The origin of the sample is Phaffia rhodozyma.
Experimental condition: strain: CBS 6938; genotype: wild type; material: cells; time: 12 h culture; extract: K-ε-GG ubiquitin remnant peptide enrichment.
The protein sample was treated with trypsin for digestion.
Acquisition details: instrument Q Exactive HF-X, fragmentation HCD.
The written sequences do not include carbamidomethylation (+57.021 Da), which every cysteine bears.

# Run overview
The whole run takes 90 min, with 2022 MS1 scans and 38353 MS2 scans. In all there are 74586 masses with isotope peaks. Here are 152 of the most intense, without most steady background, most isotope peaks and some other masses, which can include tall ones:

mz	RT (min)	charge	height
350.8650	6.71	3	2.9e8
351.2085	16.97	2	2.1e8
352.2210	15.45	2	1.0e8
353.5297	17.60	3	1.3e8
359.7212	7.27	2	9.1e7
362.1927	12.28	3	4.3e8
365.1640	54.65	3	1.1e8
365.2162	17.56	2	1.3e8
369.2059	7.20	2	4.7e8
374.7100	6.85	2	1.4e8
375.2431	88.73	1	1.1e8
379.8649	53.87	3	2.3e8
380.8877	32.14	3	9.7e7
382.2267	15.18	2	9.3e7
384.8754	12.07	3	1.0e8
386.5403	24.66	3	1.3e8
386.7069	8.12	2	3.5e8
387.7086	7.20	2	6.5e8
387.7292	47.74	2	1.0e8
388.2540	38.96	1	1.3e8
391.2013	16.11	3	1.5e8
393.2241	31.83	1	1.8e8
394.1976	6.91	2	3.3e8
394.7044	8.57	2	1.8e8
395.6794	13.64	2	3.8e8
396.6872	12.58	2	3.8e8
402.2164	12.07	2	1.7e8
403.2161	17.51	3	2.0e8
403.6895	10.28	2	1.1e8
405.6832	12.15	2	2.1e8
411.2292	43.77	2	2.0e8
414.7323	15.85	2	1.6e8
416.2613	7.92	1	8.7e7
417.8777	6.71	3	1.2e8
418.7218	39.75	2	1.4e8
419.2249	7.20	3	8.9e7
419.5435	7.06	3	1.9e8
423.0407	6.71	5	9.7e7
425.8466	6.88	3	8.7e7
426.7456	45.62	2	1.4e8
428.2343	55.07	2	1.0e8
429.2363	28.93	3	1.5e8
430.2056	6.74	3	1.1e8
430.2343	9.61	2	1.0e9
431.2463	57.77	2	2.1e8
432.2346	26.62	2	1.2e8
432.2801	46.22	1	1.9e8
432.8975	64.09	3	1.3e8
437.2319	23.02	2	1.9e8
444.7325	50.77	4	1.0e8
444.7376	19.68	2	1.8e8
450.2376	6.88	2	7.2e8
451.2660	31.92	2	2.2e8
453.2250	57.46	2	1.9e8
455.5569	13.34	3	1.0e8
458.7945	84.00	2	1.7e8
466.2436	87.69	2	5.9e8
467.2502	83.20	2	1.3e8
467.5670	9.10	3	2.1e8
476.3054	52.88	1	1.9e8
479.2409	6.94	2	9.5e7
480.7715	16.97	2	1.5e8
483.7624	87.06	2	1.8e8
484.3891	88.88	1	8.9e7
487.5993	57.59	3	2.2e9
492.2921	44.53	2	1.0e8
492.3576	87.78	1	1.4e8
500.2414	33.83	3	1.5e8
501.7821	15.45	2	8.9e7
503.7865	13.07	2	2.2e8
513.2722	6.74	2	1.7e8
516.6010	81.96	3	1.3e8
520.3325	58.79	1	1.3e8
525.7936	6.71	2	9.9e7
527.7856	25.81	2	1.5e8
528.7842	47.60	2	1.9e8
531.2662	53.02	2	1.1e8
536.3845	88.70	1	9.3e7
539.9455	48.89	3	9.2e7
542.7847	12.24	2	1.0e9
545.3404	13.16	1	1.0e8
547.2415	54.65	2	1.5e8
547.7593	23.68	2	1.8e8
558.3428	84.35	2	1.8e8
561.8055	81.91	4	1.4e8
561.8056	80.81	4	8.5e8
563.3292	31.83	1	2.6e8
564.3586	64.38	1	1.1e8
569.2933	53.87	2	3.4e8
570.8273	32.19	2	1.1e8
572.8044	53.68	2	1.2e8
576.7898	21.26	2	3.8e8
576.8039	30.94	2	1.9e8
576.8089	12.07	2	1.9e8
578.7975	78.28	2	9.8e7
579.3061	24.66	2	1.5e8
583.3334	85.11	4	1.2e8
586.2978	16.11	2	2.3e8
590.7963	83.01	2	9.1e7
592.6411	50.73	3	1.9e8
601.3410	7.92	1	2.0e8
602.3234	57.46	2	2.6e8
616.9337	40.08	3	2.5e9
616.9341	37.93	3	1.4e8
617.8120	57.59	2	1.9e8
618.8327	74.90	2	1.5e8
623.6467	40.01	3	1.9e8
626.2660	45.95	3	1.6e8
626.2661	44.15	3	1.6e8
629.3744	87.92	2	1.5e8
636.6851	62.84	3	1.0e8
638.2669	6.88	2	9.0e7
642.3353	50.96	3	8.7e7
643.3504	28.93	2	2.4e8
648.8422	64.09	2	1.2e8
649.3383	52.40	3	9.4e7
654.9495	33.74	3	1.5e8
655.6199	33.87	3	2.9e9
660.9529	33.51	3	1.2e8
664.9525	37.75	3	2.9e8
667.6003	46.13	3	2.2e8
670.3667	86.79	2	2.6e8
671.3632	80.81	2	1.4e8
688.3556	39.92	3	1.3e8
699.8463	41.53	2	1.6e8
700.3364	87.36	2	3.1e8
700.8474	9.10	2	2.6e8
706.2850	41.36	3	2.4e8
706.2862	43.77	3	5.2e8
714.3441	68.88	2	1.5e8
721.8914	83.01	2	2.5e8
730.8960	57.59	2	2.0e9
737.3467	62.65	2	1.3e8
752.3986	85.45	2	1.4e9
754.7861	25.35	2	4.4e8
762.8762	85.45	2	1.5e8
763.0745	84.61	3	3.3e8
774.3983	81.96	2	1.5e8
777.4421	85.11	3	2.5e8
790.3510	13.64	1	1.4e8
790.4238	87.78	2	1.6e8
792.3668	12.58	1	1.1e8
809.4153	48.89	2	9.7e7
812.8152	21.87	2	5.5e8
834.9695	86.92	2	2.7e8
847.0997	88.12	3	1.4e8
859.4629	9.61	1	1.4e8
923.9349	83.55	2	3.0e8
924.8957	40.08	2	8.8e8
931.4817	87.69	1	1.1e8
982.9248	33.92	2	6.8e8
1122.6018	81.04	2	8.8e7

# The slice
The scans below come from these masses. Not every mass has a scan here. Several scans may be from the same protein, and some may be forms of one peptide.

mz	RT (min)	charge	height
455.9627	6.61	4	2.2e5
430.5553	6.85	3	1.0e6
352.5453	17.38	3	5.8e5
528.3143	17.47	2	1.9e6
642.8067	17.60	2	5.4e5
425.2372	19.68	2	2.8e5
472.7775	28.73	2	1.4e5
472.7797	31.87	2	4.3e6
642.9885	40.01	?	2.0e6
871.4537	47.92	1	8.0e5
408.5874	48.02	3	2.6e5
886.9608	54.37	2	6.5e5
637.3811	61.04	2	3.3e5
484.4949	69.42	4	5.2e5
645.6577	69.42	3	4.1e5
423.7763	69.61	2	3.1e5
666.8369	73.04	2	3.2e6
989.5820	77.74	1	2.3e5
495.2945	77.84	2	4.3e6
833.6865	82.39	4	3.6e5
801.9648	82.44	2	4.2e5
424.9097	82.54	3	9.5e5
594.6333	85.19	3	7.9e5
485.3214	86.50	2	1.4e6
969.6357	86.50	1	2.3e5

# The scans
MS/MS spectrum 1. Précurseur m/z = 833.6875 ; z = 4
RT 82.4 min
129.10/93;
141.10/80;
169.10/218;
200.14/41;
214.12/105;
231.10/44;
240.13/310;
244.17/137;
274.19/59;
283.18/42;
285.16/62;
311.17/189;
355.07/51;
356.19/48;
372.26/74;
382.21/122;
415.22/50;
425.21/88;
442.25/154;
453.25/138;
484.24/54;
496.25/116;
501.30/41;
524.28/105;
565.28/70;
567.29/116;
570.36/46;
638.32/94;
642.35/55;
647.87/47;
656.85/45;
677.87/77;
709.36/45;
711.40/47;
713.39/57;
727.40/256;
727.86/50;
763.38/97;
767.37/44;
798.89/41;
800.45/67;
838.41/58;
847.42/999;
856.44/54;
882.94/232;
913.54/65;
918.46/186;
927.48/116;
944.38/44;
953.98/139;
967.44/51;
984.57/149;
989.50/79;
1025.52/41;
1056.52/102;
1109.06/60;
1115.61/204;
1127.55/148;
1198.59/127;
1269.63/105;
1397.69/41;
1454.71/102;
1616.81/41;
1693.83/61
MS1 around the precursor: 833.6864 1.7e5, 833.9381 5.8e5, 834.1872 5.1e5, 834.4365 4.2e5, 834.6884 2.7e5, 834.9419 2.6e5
Possible identities: {"TKLNITEIAMPAAAAAAPAAGGAAAAEAEPEEKPK": "99%"}
Explained peaks:
y2: 244.17
y3: 372.26
y4: 501.30
y6: 727.40
y7: 856.44
y8: 927.48
y9: 1056.52
y10: 1127.55
y11: 1198.59
y12: 1269.63
y14: 1397.69
y15: 1454.71
y15^2: 727.86
y16^2: 763.38
y17^2: 798.89
y18: 1693.83
y18^2: 847.42
y18^3: 565.28
y19^2: 882.94
y20^2: 918.46
y21^2: 953.98
y22^2: 989.50
y25^2: 1109.06
b5: 570.36
b7: 800.45
b8: 913.54
b9: 984.57
b10: 1115.61
b12^2: 642.35
b13^2: 677.87
b14^2: 713.39
y1-H2O: 129.10
y18-H2O^2: 838.41
internal-PA-CO: 141.10
internal-PA: 169.10
internal-AAA: 214.12
internal-TE: 231.10
internal-PAA: 240.13
internal-AAAA: 285.16
internal-PAAA: 311.17
internal-PAAAA: 382.21
internal-TEIA: 415.22
internal-PAAGGA: 425.21
internal-PAAAAA: 453.25
internal-PEEK: 484.24

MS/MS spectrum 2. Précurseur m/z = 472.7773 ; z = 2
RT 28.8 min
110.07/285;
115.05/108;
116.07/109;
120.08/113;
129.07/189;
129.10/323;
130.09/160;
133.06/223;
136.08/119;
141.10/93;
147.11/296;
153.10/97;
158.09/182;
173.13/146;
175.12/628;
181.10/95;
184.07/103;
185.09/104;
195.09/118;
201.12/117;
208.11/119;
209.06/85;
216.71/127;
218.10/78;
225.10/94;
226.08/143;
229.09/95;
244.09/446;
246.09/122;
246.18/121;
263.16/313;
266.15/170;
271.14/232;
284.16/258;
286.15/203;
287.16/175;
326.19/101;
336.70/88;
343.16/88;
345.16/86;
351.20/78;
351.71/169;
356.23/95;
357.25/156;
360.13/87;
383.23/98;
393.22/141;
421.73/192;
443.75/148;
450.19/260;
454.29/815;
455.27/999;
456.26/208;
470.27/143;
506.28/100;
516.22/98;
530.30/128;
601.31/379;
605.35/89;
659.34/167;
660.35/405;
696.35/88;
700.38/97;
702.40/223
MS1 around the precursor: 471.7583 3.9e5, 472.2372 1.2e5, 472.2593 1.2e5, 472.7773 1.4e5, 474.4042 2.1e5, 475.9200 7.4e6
Possible identities: not identified

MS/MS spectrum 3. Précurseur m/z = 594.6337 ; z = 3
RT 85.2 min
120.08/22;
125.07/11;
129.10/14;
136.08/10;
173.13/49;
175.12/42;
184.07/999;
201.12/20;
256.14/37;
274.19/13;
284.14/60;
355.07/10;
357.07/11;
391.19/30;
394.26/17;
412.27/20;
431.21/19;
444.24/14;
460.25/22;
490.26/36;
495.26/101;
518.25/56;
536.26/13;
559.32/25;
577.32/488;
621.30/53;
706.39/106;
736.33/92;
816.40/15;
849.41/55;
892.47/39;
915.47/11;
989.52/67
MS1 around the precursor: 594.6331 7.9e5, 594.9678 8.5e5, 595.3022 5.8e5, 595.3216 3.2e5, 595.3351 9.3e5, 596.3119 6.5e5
Possible identities: {"QTSK[GG]FGAVLDMVTDR": "90%"}
Explained peaks:
y1: 175.12
y3: 391.19
y4: 490.26
y5: 621.30
y6: 736.33
y7: 849.41
b7-H2O: 816.40
b8-H2O: 915.47
imm(F): 120.08

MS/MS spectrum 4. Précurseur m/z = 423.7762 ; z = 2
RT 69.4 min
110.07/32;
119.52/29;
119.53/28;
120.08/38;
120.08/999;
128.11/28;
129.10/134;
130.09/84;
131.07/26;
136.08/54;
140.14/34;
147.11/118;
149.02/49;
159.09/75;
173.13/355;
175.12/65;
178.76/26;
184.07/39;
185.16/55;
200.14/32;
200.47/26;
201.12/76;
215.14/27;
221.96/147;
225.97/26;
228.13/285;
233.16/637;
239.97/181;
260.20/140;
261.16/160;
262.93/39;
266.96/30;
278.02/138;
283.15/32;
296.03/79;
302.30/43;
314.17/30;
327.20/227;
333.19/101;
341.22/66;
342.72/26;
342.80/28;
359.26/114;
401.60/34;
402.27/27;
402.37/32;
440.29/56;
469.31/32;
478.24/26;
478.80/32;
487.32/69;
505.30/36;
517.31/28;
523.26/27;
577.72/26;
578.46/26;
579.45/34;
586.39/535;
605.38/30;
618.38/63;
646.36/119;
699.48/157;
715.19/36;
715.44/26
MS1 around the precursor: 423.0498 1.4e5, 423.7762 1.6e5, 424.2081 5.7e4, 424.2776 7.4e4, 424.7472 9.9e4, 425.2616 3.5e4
Possible identities: {"FLVQVIK": "99%"}
Explained peaks:
y1: 147.11
y2: 260.20
y3: 359.26
y4: 487.32
y5: 586.39
y6: 699.48
b2: 261.16
y1-H2O: 129.10
y1-NH3: 130.09
y4-H2O: 469.31
a2: 233.16
internal-VQ-CO: 200.14
internal-VQ: 228.13
internal-VQV: 327.20
internal-LVQ: 341.22
internal-LVQV: 440.29
imm(F): 120.08

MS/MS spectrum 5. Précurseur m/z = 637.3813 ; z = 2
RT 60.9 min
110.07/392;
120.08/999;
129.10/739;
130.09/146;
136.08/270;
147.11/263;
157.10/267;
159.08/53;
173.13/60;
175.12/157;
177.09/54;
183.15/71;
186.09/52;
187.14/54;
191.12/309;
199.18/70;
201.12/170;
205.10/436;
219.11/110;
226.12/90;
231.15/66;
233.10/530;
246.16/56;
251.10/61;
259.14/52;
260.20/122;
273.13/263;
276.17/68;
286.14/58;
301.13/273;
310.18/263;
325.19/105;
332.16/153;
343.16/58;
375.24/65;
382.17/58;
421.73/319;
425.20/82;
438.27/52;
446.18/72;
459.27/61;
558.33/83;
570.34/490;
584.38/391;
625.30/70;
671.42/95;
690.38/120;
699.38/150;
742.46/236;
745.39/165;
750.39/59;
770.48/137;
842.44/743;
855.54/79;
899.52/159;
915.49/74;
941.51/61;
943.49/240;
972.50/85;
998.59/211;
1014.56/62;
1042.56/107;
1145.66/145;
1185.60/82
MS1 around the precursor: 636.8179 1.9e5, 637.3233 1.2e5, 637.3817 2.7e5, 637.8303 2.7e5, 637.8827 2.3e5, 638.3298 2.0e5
Possible identities: {"KFVESVPQVLK": "99%"}
Explained peaks:
y1: 147.11
y2: 260.20
y5: 584.38
y7: 770.48
y8: 899.52
y9: 998.59
y10: 1145.66
b2: 276.17
b3: 375.24
b6: 690.38
b8: 915.49
b9: 1014.56
y1-H2O: 129.10
y1-NH3: 130.09
b2-NH3: 259.14
internal-VPQ: 325.19
internal-PQVL: 438.27
imm(F): 120.08
Further peaks fit a co-eluting peptide: TMVTPPEGMIAK (2+), giving b2 233.10, b3 332.16, y7 745.39, y8 842.44, y9 943.49, y10 1042.56

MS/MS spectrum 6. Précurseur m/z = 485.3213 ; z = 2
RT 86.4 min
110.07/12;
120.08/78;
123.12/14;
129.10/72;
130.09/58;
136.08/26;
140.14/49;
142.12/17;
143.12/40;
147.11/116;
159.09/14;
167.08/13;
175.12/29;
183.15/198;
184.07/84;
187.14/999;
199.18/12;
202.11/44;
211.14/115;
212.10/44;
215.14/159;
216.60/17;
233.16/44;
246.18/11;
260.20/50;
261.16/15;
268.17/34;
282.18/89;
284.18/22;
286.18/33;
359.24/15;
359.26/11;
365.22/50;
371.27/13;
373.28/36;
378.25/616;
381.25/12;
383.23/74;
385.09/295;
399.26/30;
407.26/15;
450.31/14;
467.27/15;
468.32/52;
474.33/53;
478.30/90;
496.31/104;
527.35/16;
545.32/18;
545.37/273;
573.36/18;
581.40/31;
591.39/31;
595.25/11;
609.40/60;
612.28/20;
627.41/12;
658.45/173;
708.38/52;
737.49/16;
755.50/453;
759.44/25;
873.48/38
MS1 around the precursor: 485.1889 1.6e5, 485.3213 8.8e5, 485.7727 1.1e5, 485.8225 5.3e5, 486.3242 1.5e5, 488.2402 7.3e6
Possible identities: {"TLPLATLLK": "99%"}
Explained peaks:
y1: 147.11
y2: 260.20
y3: 373.28
y4: 474.33
y5: 545.37
y6: 658.45
y7: 755.50
y7^2: 378.25
b2: 215.14
b5: 496.31
y1-H2O: 129.10
y1-NH3: 130.09
y5-H2O: 527.35
y7-H2O: 737.49
b4-H2O: 407.26
b5-H2O: 478.30
a2: 187.14
a5: 468.32
internal-LP-CO: 183.15
internal-LP: 211.14
internal-LAT-H2O: 268.17
internal-PLA: 282.18
internal-LAT: 286.18
internal-PLAT: 383.23
internal-LATL: 399.26
internal-PLATLL: 609.40

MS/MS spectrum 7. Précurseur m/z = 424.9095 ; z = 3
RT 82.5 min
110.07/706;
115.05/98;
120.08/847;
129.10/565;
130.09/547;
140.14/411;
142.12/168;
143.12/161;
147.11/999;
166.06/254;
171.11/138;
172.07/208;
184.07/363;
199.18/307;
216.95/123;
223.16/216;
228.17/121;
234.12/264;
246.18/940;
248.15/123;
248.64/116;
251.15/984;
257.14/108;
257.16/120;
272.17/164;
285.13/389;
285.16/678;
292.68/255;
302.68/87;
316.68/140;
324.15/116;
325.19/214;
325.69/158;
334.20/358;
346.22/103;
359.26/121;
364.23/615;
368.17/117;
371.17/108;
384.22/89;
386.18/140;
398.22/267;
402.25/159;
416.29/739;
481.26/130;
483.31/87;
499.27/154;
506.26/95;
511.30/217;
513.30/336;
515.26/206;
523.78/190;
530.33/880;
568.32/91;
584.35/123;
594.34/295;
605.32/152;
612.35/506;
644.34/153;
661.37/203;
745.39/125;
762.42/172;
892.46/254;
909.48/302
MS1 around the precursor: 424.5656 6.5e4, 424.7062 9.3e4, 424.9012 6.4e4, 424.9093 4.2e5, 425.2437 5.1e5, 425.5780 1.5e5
Possible identities: {"LLHFTMNGLVK": "99%"}
Explained peaks:
y1: 147.11
y2: 246.18
y3: 359.26
y4: 416.29
y5: 530.33
y6: 661.37
y7: 762.42
y8: 909.48
y9^2: 523.78
b3: 364.23
b4: 511.30
b5: 612.35
y1-H2O: 129.10
y1-NH3: 130.09
y2-H2O: 228.17
y5-NH3: 513.30
y6-NH3: 644.34
y7-NH3: 745.39
y8-NH3: 892.46
y9-NH3^2: 515.26
b3-H2O: 346.22
b5-H2O: 594.34
a2: 199.18
a4: 483.31
a5: 584.35
internal-GL-CO: 143.12
internal-GL: 171.11
internal-NG: 172.07
internal-LH-CO: 223.16
internal-LH: 251.15
internal-HF-CO: 257.14
internal-HF: 285.13
internal-NGL: 285.16
internal-HFT-H2O: 368.17
internal-NGLV: 384.22
internal-HFT: 386.18
internal-LHF: 398.22
internal-LHFT: 499.27
imm(H): 110.07
imm(F): 120.08

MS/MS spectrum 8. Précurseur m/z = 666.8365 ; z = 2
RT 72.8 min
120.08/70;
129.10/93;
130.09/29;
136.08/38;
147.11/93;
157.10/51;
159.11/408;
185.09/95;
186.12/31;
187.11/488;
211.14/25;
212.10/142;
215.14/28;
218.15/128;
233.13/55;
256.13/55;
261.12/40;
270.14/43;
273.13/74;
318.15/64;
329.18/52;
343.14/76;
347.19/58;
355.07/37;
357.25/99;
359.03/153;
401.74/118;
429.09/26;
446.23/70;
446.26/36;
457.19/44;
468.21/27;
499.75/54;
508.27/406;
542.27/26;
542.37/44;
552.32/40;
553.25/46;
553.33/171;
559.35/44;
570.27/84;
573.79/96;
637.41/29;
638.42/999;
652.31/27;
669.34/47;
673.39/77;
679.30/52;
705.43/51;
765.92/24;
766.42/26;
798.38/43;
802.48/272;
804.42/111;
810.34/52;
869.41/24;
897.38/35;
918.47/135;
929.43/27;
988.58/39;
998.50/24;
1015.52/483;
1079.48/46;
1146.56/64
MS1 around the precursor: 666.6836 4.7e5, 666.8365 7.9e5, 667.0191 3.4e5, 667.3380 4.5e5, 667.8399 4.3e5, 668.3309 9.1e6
Possible identities: {"SVMPNMNLVEAK": "99%"}
Explained peaks:
y1: 147.11
y2: 218.15
y3: 347.19
y4: 446.26
y5: 559.35
y6: 673.39
y7: 804.42
y8: 918.47
y9: 1015.52
y9^2: 508.27
y10: 1146.56
y10^2: 573.79
b2: 187.11
b3: 318.15
y1-H2O: 129.10
y1-NH3: 130.09
y3-H2O: 329.18
y9-NH3: 998.50
y9-NH3^2: 499.75
a2: 159.11
internal-PN: 212.10
internal-MPN: 343.14
internal-PNMN: 457.19
internal-PNMNL: 570.27
internal-PNMNLV: 669.34
Further peaks fit a co-eluting peptide: SPAPDPNMSLSVPYGKPLK (3+), giving b2 185.09, b3 256.13, y3 357.25, b5 468.21, y5 542.37, b7 679.30, y6 705.43, y7 802.48, b8 810.34, b9 897.38, y9 988.58

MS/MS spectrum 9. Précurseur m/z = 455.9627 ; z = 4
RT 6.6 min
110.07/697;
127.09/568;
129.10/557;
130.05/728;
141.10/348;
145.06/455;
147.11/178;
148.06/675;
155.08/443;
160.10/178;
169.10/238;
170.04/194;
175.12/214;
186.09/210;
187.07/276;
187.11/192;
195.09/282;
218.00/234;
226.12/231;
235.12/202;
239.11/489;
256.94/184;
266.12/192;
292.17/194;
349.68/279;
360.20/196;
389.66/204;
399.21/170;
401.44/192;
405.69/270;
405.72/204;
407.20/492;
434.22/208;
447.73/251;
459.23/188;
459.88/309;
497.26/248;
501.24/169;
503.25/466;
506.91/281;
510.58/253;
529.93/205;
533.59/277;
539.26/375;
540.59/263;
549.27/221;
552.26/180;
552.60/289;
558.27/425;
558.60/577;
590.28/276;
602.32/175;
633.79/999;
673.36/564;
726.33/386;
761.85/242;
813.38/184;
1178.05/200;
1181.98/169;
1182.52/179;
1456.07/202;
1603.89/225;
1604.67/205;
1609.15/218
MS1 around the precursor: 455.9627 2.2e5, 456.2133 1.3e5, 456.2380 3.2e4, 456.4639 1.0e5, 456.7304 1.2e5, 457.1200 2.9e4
Possible identities: {"SGGPAGQSSSPHHHHQGR": "99%"}
Explained peaks:
y1: 175.12
y3: 360.20
y4: 497.26
y8^2: 503.25
y10^2: 590.28
y11^2: 633.79
y13^2: 726.33
y14^2: 761.85
y15^3: 540.59
y15^4: 405.69
b2: 145.06
internal-GPA: 226.12
imm(H): 110.07

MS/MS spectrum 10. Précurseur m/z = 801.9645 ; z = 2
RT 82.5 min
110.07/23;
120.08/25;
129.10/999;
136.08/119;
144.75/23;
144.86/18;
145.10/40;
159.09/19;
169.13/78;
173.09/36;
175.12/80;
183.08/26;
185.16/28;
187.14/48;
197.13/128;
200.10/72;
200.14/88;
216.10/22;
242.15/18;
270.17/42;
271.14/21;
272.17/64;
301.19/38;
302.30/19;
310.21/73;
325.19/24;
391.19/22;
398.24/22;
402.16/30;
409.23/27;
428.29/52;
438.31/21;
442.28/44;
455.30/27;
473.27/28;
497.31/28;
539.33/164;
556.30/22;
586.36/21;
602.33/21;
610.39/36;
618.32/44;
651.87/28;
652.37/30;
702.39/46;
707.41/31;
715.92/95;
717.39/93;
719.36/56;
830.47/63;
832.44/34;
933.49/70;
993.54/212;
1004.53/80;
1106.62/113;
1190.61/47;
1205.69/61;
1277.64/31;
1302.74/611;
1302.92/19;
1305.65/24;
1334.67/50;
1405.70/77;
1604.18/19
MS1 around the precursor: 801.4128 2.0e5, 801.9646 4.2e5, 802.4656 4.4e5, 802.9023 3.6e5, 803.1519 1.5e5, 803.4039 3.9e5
Possible identities: none found

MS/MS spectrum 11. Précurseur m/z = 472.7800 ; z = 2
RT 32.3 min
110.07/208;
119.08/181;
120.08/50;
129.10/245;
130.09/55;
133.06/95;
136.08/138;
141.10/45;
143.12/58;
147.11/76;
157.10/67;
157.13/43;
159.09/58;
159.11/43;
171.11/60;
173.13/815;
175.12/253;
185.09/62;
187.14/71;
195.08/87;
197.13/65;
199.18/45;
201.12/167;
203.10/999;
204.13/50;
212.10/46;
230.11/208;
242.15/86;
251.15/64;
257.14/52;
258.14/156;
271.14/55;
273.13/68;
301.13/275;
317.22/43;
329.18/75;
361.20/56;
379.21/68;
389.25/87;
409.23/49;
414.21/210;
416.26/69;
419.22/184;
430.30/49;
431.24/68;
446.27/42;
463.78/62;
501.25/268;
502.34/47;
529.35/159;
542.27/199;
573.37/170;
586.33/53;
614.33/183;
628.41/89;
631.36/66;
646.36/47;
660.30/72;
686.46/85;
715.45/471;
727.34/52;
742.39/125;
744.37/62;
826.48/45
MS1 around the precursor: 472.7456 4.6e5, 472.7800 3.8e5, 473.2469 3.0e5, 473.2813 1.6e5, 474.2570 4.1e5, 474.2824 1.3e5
Possible identities: {"TQSVILQR": "99%"}
Explained peaks:
y1: 175.12
y3: 416.26
y4: 529.35
y5: 628.41
y6: 715.45
b2: 230.11
y7-NH3: 826.48
b2-H2O: 212.10

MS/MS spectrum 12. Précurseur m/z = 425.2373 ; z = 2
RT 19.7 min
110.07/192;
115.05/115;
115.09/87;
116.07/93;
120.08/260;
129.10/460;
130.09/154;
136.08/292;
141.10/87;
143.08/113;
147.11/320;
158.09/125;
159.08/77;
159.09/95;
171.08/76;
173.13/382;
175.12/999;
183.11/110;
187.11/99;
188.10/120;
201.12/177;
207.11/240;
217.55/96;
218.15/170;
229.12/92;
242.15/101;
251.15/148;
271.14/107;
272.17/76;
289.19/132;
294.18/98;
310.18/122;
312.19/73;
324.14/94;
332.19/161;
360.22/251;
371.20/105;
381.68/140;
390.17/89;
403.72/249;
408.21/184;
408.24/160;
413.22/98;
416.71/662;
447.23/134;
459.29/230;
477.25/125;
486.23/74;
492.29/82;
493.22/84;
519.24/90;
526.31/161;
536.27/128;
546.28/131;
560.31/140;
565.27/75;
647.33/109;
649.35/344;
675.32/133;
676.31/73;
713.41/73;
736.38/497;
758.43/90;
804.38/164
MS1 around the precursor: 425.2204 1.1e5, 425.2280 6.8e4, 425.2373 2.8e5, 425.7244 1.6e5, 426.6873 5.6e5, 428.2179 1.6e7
Possible identities: {"LSLQSSSK": "99%"}
Explained peaks:
y1: 147.11
y4: 408.21
y5: 536.27
y6: 649.35
y7: 736.38
b2: 201.12
y1-H2O: 129.10
y1-NH3: 130.09
y5-NH3: 519.24
b2-H2O: 183.11
a2: 173.13

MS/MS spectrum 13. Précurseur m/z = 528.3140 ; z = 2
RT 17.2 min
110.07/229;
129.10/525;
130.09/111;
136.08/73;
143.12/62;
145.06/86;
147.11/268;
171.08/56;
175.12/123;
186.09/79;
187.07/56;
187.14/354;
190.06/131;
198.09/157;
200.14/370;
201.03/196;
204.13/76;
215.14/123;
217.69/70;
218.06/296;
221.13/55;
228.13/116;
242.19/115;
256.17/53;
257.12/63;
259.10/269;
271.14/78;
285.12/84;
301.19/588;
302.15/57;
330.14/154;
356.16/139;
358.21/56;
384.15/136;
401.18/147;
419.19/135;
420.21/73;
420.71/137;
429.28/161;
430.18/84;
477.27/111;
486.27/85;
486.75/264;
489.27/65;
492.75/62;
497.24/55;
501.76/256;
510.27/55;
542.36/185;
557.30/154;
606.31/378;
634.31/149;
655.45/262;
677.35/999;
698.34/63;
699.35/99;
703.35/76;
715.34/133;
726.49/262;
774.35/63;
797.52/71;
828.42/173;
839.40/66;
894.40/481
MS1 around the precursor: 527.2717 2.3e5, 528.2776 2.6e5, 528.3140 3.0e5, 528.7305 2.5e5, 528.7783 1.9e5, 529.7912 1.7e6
Possible identities: {"SGNAAILKPGK": "99%"}
Explained peaks:
y1: 147.11
y2: 204.13
y3: 301.19
y4: 429.28
y5: 542.36
y6: 655.45
y7: 726.49
y8: 797.52
b2: 145.06
b3: 259.10
b4: 330.14
b5: 401.18
y1-H2O: 129.10
y1-NH3: 130.09
b5-NH3: 384.15
b6-NH3: 497.24
a4: 302.15
internal-AAI: 256.17
internal-NAA: 257.12

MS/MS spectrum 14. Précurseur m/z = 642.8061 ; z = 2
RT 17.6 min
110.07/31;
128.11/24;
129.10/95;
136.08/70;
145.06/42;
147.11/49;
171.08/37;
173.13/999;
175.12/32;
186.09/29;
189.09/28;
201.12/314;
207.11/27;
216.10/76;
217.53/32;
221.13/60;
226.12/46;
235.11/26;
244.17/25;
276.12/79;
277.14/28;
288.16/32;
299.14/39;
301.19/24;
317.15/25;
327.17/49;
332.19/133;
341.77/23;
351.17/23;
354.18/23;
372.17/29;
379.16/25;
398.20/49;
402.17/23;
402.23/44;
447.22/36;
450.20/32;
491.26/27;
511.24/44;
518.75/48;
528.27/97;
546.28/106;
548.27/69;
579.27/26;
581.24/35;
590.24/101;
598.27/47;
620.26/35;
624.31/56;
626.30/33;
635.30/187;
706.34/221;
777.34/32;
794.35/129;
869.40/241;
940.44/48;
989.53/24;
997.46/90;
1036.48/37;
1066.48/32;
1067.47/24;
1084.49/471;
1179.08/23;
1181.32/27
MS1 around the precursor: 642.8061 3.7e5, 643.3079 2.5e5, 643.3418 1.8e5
Possible identities: {"TVSGAYASTDGQK": "99%"}
Explained peaks:
y1: 147.11
y3: 332.19
y4: 447.22
y5: 548.27
y6: 635.30
y7: 706.34
y8: 869.40
y9: 940.44
y10: 997.46
y11: 1084.49
b2: 201.12
b3: 288.16
b6: 579.27
y1-H2O: 129.10
y11-H2O: 1066.48
y11-NH3: 1067.47
b4-H2O: 327.17
b5-H2O: 398.20
a2: 173.13
internal-SG: 145.06
internal-ST-H2O: 171.08
internal-GQ: 186.09
internal-ST: 189.09
internal-AY-CO: 207.11
internal-SGA: 216.10
internal-AY: 235.11
internal-SGAY: 379.16
imm(Y): 136.08

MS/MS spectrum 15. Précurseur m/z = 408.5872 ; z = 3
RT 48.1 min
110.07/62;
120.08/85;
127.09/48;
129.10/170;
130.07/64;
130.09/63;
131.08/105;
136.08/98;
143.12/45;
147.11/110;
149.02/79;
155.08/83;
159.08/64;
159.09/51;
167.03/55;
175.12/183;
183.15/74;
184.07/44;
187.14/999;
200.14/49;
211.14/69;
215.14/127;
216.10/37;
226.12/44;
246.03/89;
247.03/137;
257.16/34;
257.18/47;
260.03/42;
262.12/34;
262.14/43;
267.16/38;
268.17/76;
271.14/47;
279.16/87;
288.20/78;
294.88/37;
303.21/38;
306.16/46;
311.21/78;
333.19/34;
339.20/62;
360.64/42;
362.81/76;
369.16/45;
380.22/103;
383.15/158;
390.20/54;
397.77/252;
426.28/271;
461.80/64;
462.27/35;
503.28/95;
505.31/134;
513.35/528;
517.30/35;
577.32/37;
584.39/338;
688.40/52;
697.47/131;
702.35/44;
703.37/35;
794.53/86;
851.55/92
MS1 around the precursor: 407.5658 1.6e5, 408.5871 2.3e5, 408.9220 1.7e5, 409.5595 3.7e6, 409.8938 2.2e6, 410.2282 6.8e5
Possible identities: {"TLSAGPLAPIKR": "99%"}
Explained peaks:
y1: 175.12
y2: 303.21
y4: 513.35
y4^2: 257.18
y5: 584.39
y6: 697.47
y7: 794.53
y7^2: 397.77
y8: 851.55
y8^2: 426.28
y9^2: 461.80
y10^2: 505.31
b2: 215.14
y3-NH3^2: 200.14
a2: 187.14
internal-GP-CO: 127.09
internal-SA-CO: 131.08
internal-GP: 155.08
internal-SA: 159.08
internal-PL-CO: 183.15
internal-PL: 211.14
internal-SAG: 216.10
internal-AGP: 226.12
internal-GPL: 268.17
internal-AGPL: 339.20

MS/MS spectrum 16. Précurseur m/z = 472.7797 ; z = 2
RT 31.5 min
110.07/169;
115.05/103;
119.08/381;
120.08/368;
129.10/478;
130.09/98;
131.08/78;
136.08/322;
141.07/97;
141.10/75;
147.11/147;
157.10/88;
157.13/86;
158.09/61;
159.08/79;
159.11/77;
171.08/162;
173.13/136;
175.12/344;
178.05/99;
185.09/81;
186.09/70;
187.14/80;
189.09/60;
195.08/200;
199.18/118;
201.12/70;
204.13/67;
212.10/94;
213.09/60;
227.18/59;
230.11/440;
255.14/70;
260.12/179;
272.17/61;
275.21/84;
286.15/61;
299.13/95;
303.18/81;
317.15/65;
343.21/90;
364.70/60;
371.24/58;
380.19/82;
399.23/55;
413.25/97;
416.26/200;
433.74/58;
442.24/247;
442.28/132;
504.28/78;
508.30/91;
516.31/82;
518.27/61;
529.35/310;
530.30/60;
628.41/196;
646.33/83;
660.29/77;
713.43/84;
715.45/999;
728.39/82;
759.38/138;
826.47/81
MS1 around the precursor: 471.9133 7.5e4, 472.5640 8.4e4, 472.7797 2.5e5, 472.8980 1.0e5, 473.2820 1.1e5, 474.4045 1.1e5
Same precursor as scan 11. Shared peaks include scan 11's b2, y1, y3, y4, y5 and y6.
Possible identities: {"TQSVILQR": "99%"}
Explained peaks:
y1: 175.12
y2: 303.18
y3: 416.26
y4: 529.35
y5: 628.41
y6: 715.45
b2: 230.11
b3: 317.15
y1-NH3: 158.09
y2-NH3: 286.15
y3-NH3: 399.23
y7-NH3: 826.47
y7-H2O^2: 413.25
b2-H2O: 212.10
b2-NH3: 213.09
b3-H2O: 299.13

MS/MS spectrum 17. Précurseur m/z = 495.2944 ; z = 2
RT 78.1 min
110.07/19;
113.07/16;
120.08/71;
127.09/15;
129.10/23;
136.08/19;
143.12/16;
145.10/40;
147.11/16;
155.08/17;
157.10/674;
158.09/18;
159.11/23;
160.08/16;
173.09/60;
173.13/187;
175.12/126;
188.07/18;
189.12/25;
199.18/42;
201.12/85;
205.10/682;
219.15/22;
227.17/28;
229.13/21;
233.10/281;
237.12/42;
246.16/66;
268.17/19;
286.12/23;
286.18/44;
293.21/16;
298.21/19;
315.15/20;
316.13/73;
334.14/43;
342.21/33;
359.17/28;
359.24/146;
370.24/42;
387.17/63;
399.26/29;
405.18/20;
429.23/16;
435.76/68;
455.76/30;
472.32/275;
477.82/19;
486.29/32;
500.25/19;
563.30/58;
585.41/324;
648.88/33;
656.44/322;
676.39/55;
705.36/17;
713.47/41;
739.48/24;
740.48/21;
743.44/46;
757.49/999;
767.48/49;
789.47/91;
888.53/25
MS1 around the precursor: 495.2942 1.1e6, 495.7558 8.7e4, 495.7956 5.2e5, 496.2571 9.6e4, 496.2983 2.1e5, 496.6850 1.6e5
Possible identities: {"TMTALLLAR": "99%"}
Explained peaks:
y1: 175.12
y2: 246.16
y3: 359.24
y4: 472.32
y5: 585.41
y5^2: 293.21
y6: 656.44
y7: 757.49
y8: 888.53
b2: 233.10
b3: 334.14
b4: 405.18
y1-NH3: 158.09
y2-NH3: 229.13
y3-NH3: 342.21
y7-H2O: 739.48
y7-H2O^2: 370.24
y8-H2O^2: 435.76
b3-H2O: 316.13
b4-H2O: 387.17
b5-H2O: 500.25
a2: 205.10
parent-H2O^2: 486.29
internal-TA-CO: 145.10
internal-TA-H2O: 155.08
internal-TA: 173.09
internal-LL-CO: 199.18
internal-LL: 227.17
internal-TAL-H2O: 268.17
internal-TAL: 286.18
internal-ALL: 298.21
internal-TALL: 399.26

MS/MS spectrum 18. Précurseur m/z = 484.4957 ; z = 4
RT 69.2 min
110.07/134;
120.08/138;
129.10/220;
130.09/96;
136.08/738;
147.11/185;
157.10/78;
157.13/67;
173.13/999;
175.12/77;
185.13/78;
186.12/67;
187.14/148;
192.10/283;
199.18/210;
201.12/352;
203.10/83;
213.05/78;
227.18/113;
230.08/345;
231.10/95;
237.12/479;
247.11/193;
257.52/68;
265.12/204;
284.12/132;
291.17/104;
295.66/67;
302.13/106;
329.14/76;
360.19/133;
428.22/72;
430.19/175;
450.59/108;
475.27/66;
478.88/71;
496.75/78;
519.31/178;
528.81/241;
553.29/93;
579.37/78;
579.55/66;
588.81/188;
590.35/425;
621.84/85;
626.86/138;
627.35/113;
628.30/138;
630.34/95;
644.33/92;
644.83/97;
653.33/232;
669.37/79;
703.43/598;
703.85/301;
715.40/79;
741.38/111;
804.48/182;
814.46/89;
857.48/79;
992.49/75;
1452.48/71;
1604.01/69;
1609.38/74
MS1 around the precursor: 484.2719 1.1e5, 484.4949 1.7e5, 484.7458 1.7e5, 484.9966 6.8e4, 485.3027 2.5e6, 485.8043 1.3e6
Possible identities: {"TVDNVTEAINHIAEHGSK": "99%"}
Explained peaks:
y1: 147.11
y3: 291.17
y4: 428.22
y6: 628.30
y7: 741.38
y9: 992.49
y9^2: 496.75
y10^2: 553.29
y11^2: 588.81
y12^2: 653.33
y13^2: 703.85
b2: 201.12
b4: 430.19
y1-H2O: 129.10
y1-NH3: 130.09
y12-H2O^2: 644.33
a2: 173.13
internal-TEA-H2O: 284.12
internal-TEA: 302.13
internal-VDN: 329.14
imm(H): 110.07
y12-H2O^2 iso1: 644.83

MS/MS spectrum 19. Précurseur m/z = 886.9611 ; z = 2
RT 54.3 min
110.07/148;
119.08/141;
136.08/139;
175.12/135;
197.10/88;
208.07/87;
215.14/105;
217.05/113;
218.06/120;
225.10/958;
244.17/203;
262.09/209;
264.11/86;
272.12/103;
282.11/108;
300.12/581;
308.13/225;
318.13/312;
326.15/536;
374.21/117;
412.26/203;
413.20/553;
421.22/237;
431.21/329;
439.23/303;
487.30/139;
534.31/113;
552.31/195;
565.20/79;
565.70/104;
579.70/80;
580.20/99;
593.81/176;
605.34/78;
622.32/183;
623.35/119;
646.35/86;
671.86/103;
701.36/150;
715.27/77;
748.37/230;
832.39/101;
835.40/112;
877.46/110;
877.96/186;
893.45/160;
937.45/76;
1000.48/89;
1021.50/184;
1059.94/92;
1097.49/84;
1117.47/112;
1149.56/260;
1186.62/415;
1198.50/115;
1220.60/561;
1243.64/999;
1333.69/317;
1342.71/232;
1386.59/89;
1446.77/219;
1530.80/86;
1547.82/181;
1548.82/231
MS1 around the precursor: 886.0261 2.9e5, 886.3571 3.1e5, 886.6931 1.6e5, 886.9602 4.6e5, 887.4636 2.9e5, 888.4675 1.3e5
Possible identities: {"DTTLVGPSGGK[GG]SFPAPK": "90%"}
Explained peaks:
y2: 244.17
y4: 412.26
y6: 646.35
y11: 1186.62
y11^2: 593.81
y12: 1243.64
y12^2: 622.32
y13: 1342.71
y13^2: 671.86
b3: 318.13
b4: 431.21
b3-H2O: 300.12
b4-H2O: 413.20
parent-H2O^2: 877.96
Further peaks fit a co-eluting peptide: SHTLLAQQNYELAQR (2+), giving y1 175.12, b2 225.10, b3 326.15, y3 374.21, b4 439.23, y4 487.30, b5 552.31, b6 623.35, y7 893.45, y8 1021.50, y9 1149.56, y10 1220.60, y11 1333.69, y12 1446.77, y13 1547.82

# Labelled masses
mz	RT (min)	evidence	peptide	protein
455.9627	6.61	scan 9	SGGPAGQSSSPHHHHQGR	Ca2-binding ef-hand superfamily protein (A0A0F7SM50)
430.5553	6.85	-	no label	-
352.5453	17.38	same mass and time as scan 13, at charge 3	SGNAAILKPGK	glutamate-5-semialdehyde dehydrogenase (A0A0F7SQT7)
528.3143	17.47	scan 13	SGNAAILKPGK	glutamate-5-semialdehyde dehydrogenase (A0A0F7SQT7)
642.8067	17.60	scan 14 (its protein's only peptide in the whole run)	TVSGAYASTDGQK	Inositol-1,4,5-triphosphate 5-phosphatase (Synaptojanin), INP51/INP52/INP53 family (A0A0F7SF21) (rests on one peptide)
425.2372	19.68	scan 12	LSLQSSSK	glutamate-5-semialdehyde dehydrogenase (A0A0F7SQT7)
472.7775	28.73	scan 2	no label	-
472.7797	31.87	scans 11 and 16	TQSVILQR	Nuclear export receptor crm1 (A0A0F7SET8)
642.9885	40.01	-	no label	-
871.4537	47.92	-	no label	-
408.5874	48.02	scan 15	TLSAGPLAPIKR	Cytochrome P450 CYP2 subfamily (A0A0F7SWK9)
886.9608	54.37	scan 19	DTTLVGPSGGK[GG]SFPAPK	Cytochrome P450 CYP2 subfamily (A0A0F7SWK9)
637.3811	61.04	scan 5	KFVESVPQVLK	-like protein (A0A0F7SR54)
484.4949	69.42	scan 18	TVDNVTEAINHIAEHGSK	glutamate-5-semialdehyde dehydrogenase (A0A0F7SQT7)
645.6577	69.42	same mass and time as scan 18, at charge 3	TVDNVTEAINHIAEHGSK	glutamate-5-semialdehyde dehydrogenase (A0A0F7SQT7)
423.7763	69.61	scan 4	FLVQVIK	Nuclear export receptor crm1 (A0A0F7SET8)
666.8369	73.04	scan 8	SVMPNMNLVEAK	-like protein (A0A0F7SR54)
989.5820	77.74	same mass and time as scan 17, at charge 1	TMTALLLAR	Ca2-binding ef-hand superfamily protein (A0A0F7SM50)
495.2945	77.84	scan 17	TMTALLLAR	Ca2-binding ef-hand superfamily protein (A0A0F7SM50)
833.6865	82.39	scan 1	TKLNITEIAMPAAAAAAPAAGGAAAAEAEPEEKPK	-like protein (A0A0F7SR54)
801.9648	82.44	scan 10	no label	-
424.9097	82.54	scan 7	LLHFTMNGLVK	Nuclear export receptor crm1 (A0A0F7SET8)
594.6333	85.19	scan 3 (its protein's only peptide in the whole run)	QTSK[GG]FGAVLDMVTDR	Mitochondrial carrier (A0A0F7SET0) (rests on one peptide)
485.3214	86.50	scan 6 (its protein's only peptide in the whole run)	TLPLATLLK	rRNA biogenesis protein RRP36 (A0A0F7SHN0) (rests on one peptide)
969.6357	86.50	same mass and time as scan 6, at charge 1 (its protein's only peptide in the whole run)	TLPLATLLK	rRNA biogenesis protein RRP36 (A0A0F7SHN0) (rests on one peptide)

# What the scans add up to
- Scans 1, 5 and 8: 3 peptides of -like protein (A0A0F7SR54, Phaffia rhodozyma). These scans cover residues 66-100 and 126-148 of its 173 residues.
- Scans 4, 7, 11 and 16: 3 peptides of Nuclear export receptor crm1 (A0A0F7SET8, Phaffia rhodozyma). These scans cover residues 516-522 and 943-961 of its 1078 residues.
- Scans 9 and 17: 2 peptides of Ca2-binding ef-hand superfamily protein (A0A0F7SM50, Phaffia rhodozyma). These scans cover residues 34-51 and 121-129 of its 199 residues.
- Scans 12, 13 and 18: 3 peptides of glutamate-5-semialdehyde dehydrogenase (A0A0F7SQT7, Phaffia rhodozyma). These scans cover residues 73-80, 144-154 and 333-350 of its 455 residues.
- Scans 15 and 19: 2 peptides of Cytochrome P450 CYP2 subfamily (A0A0F7SWK9, Phaffia rhodozyma). These scans cover residues 210-221 and 374-390 of its 504 residues.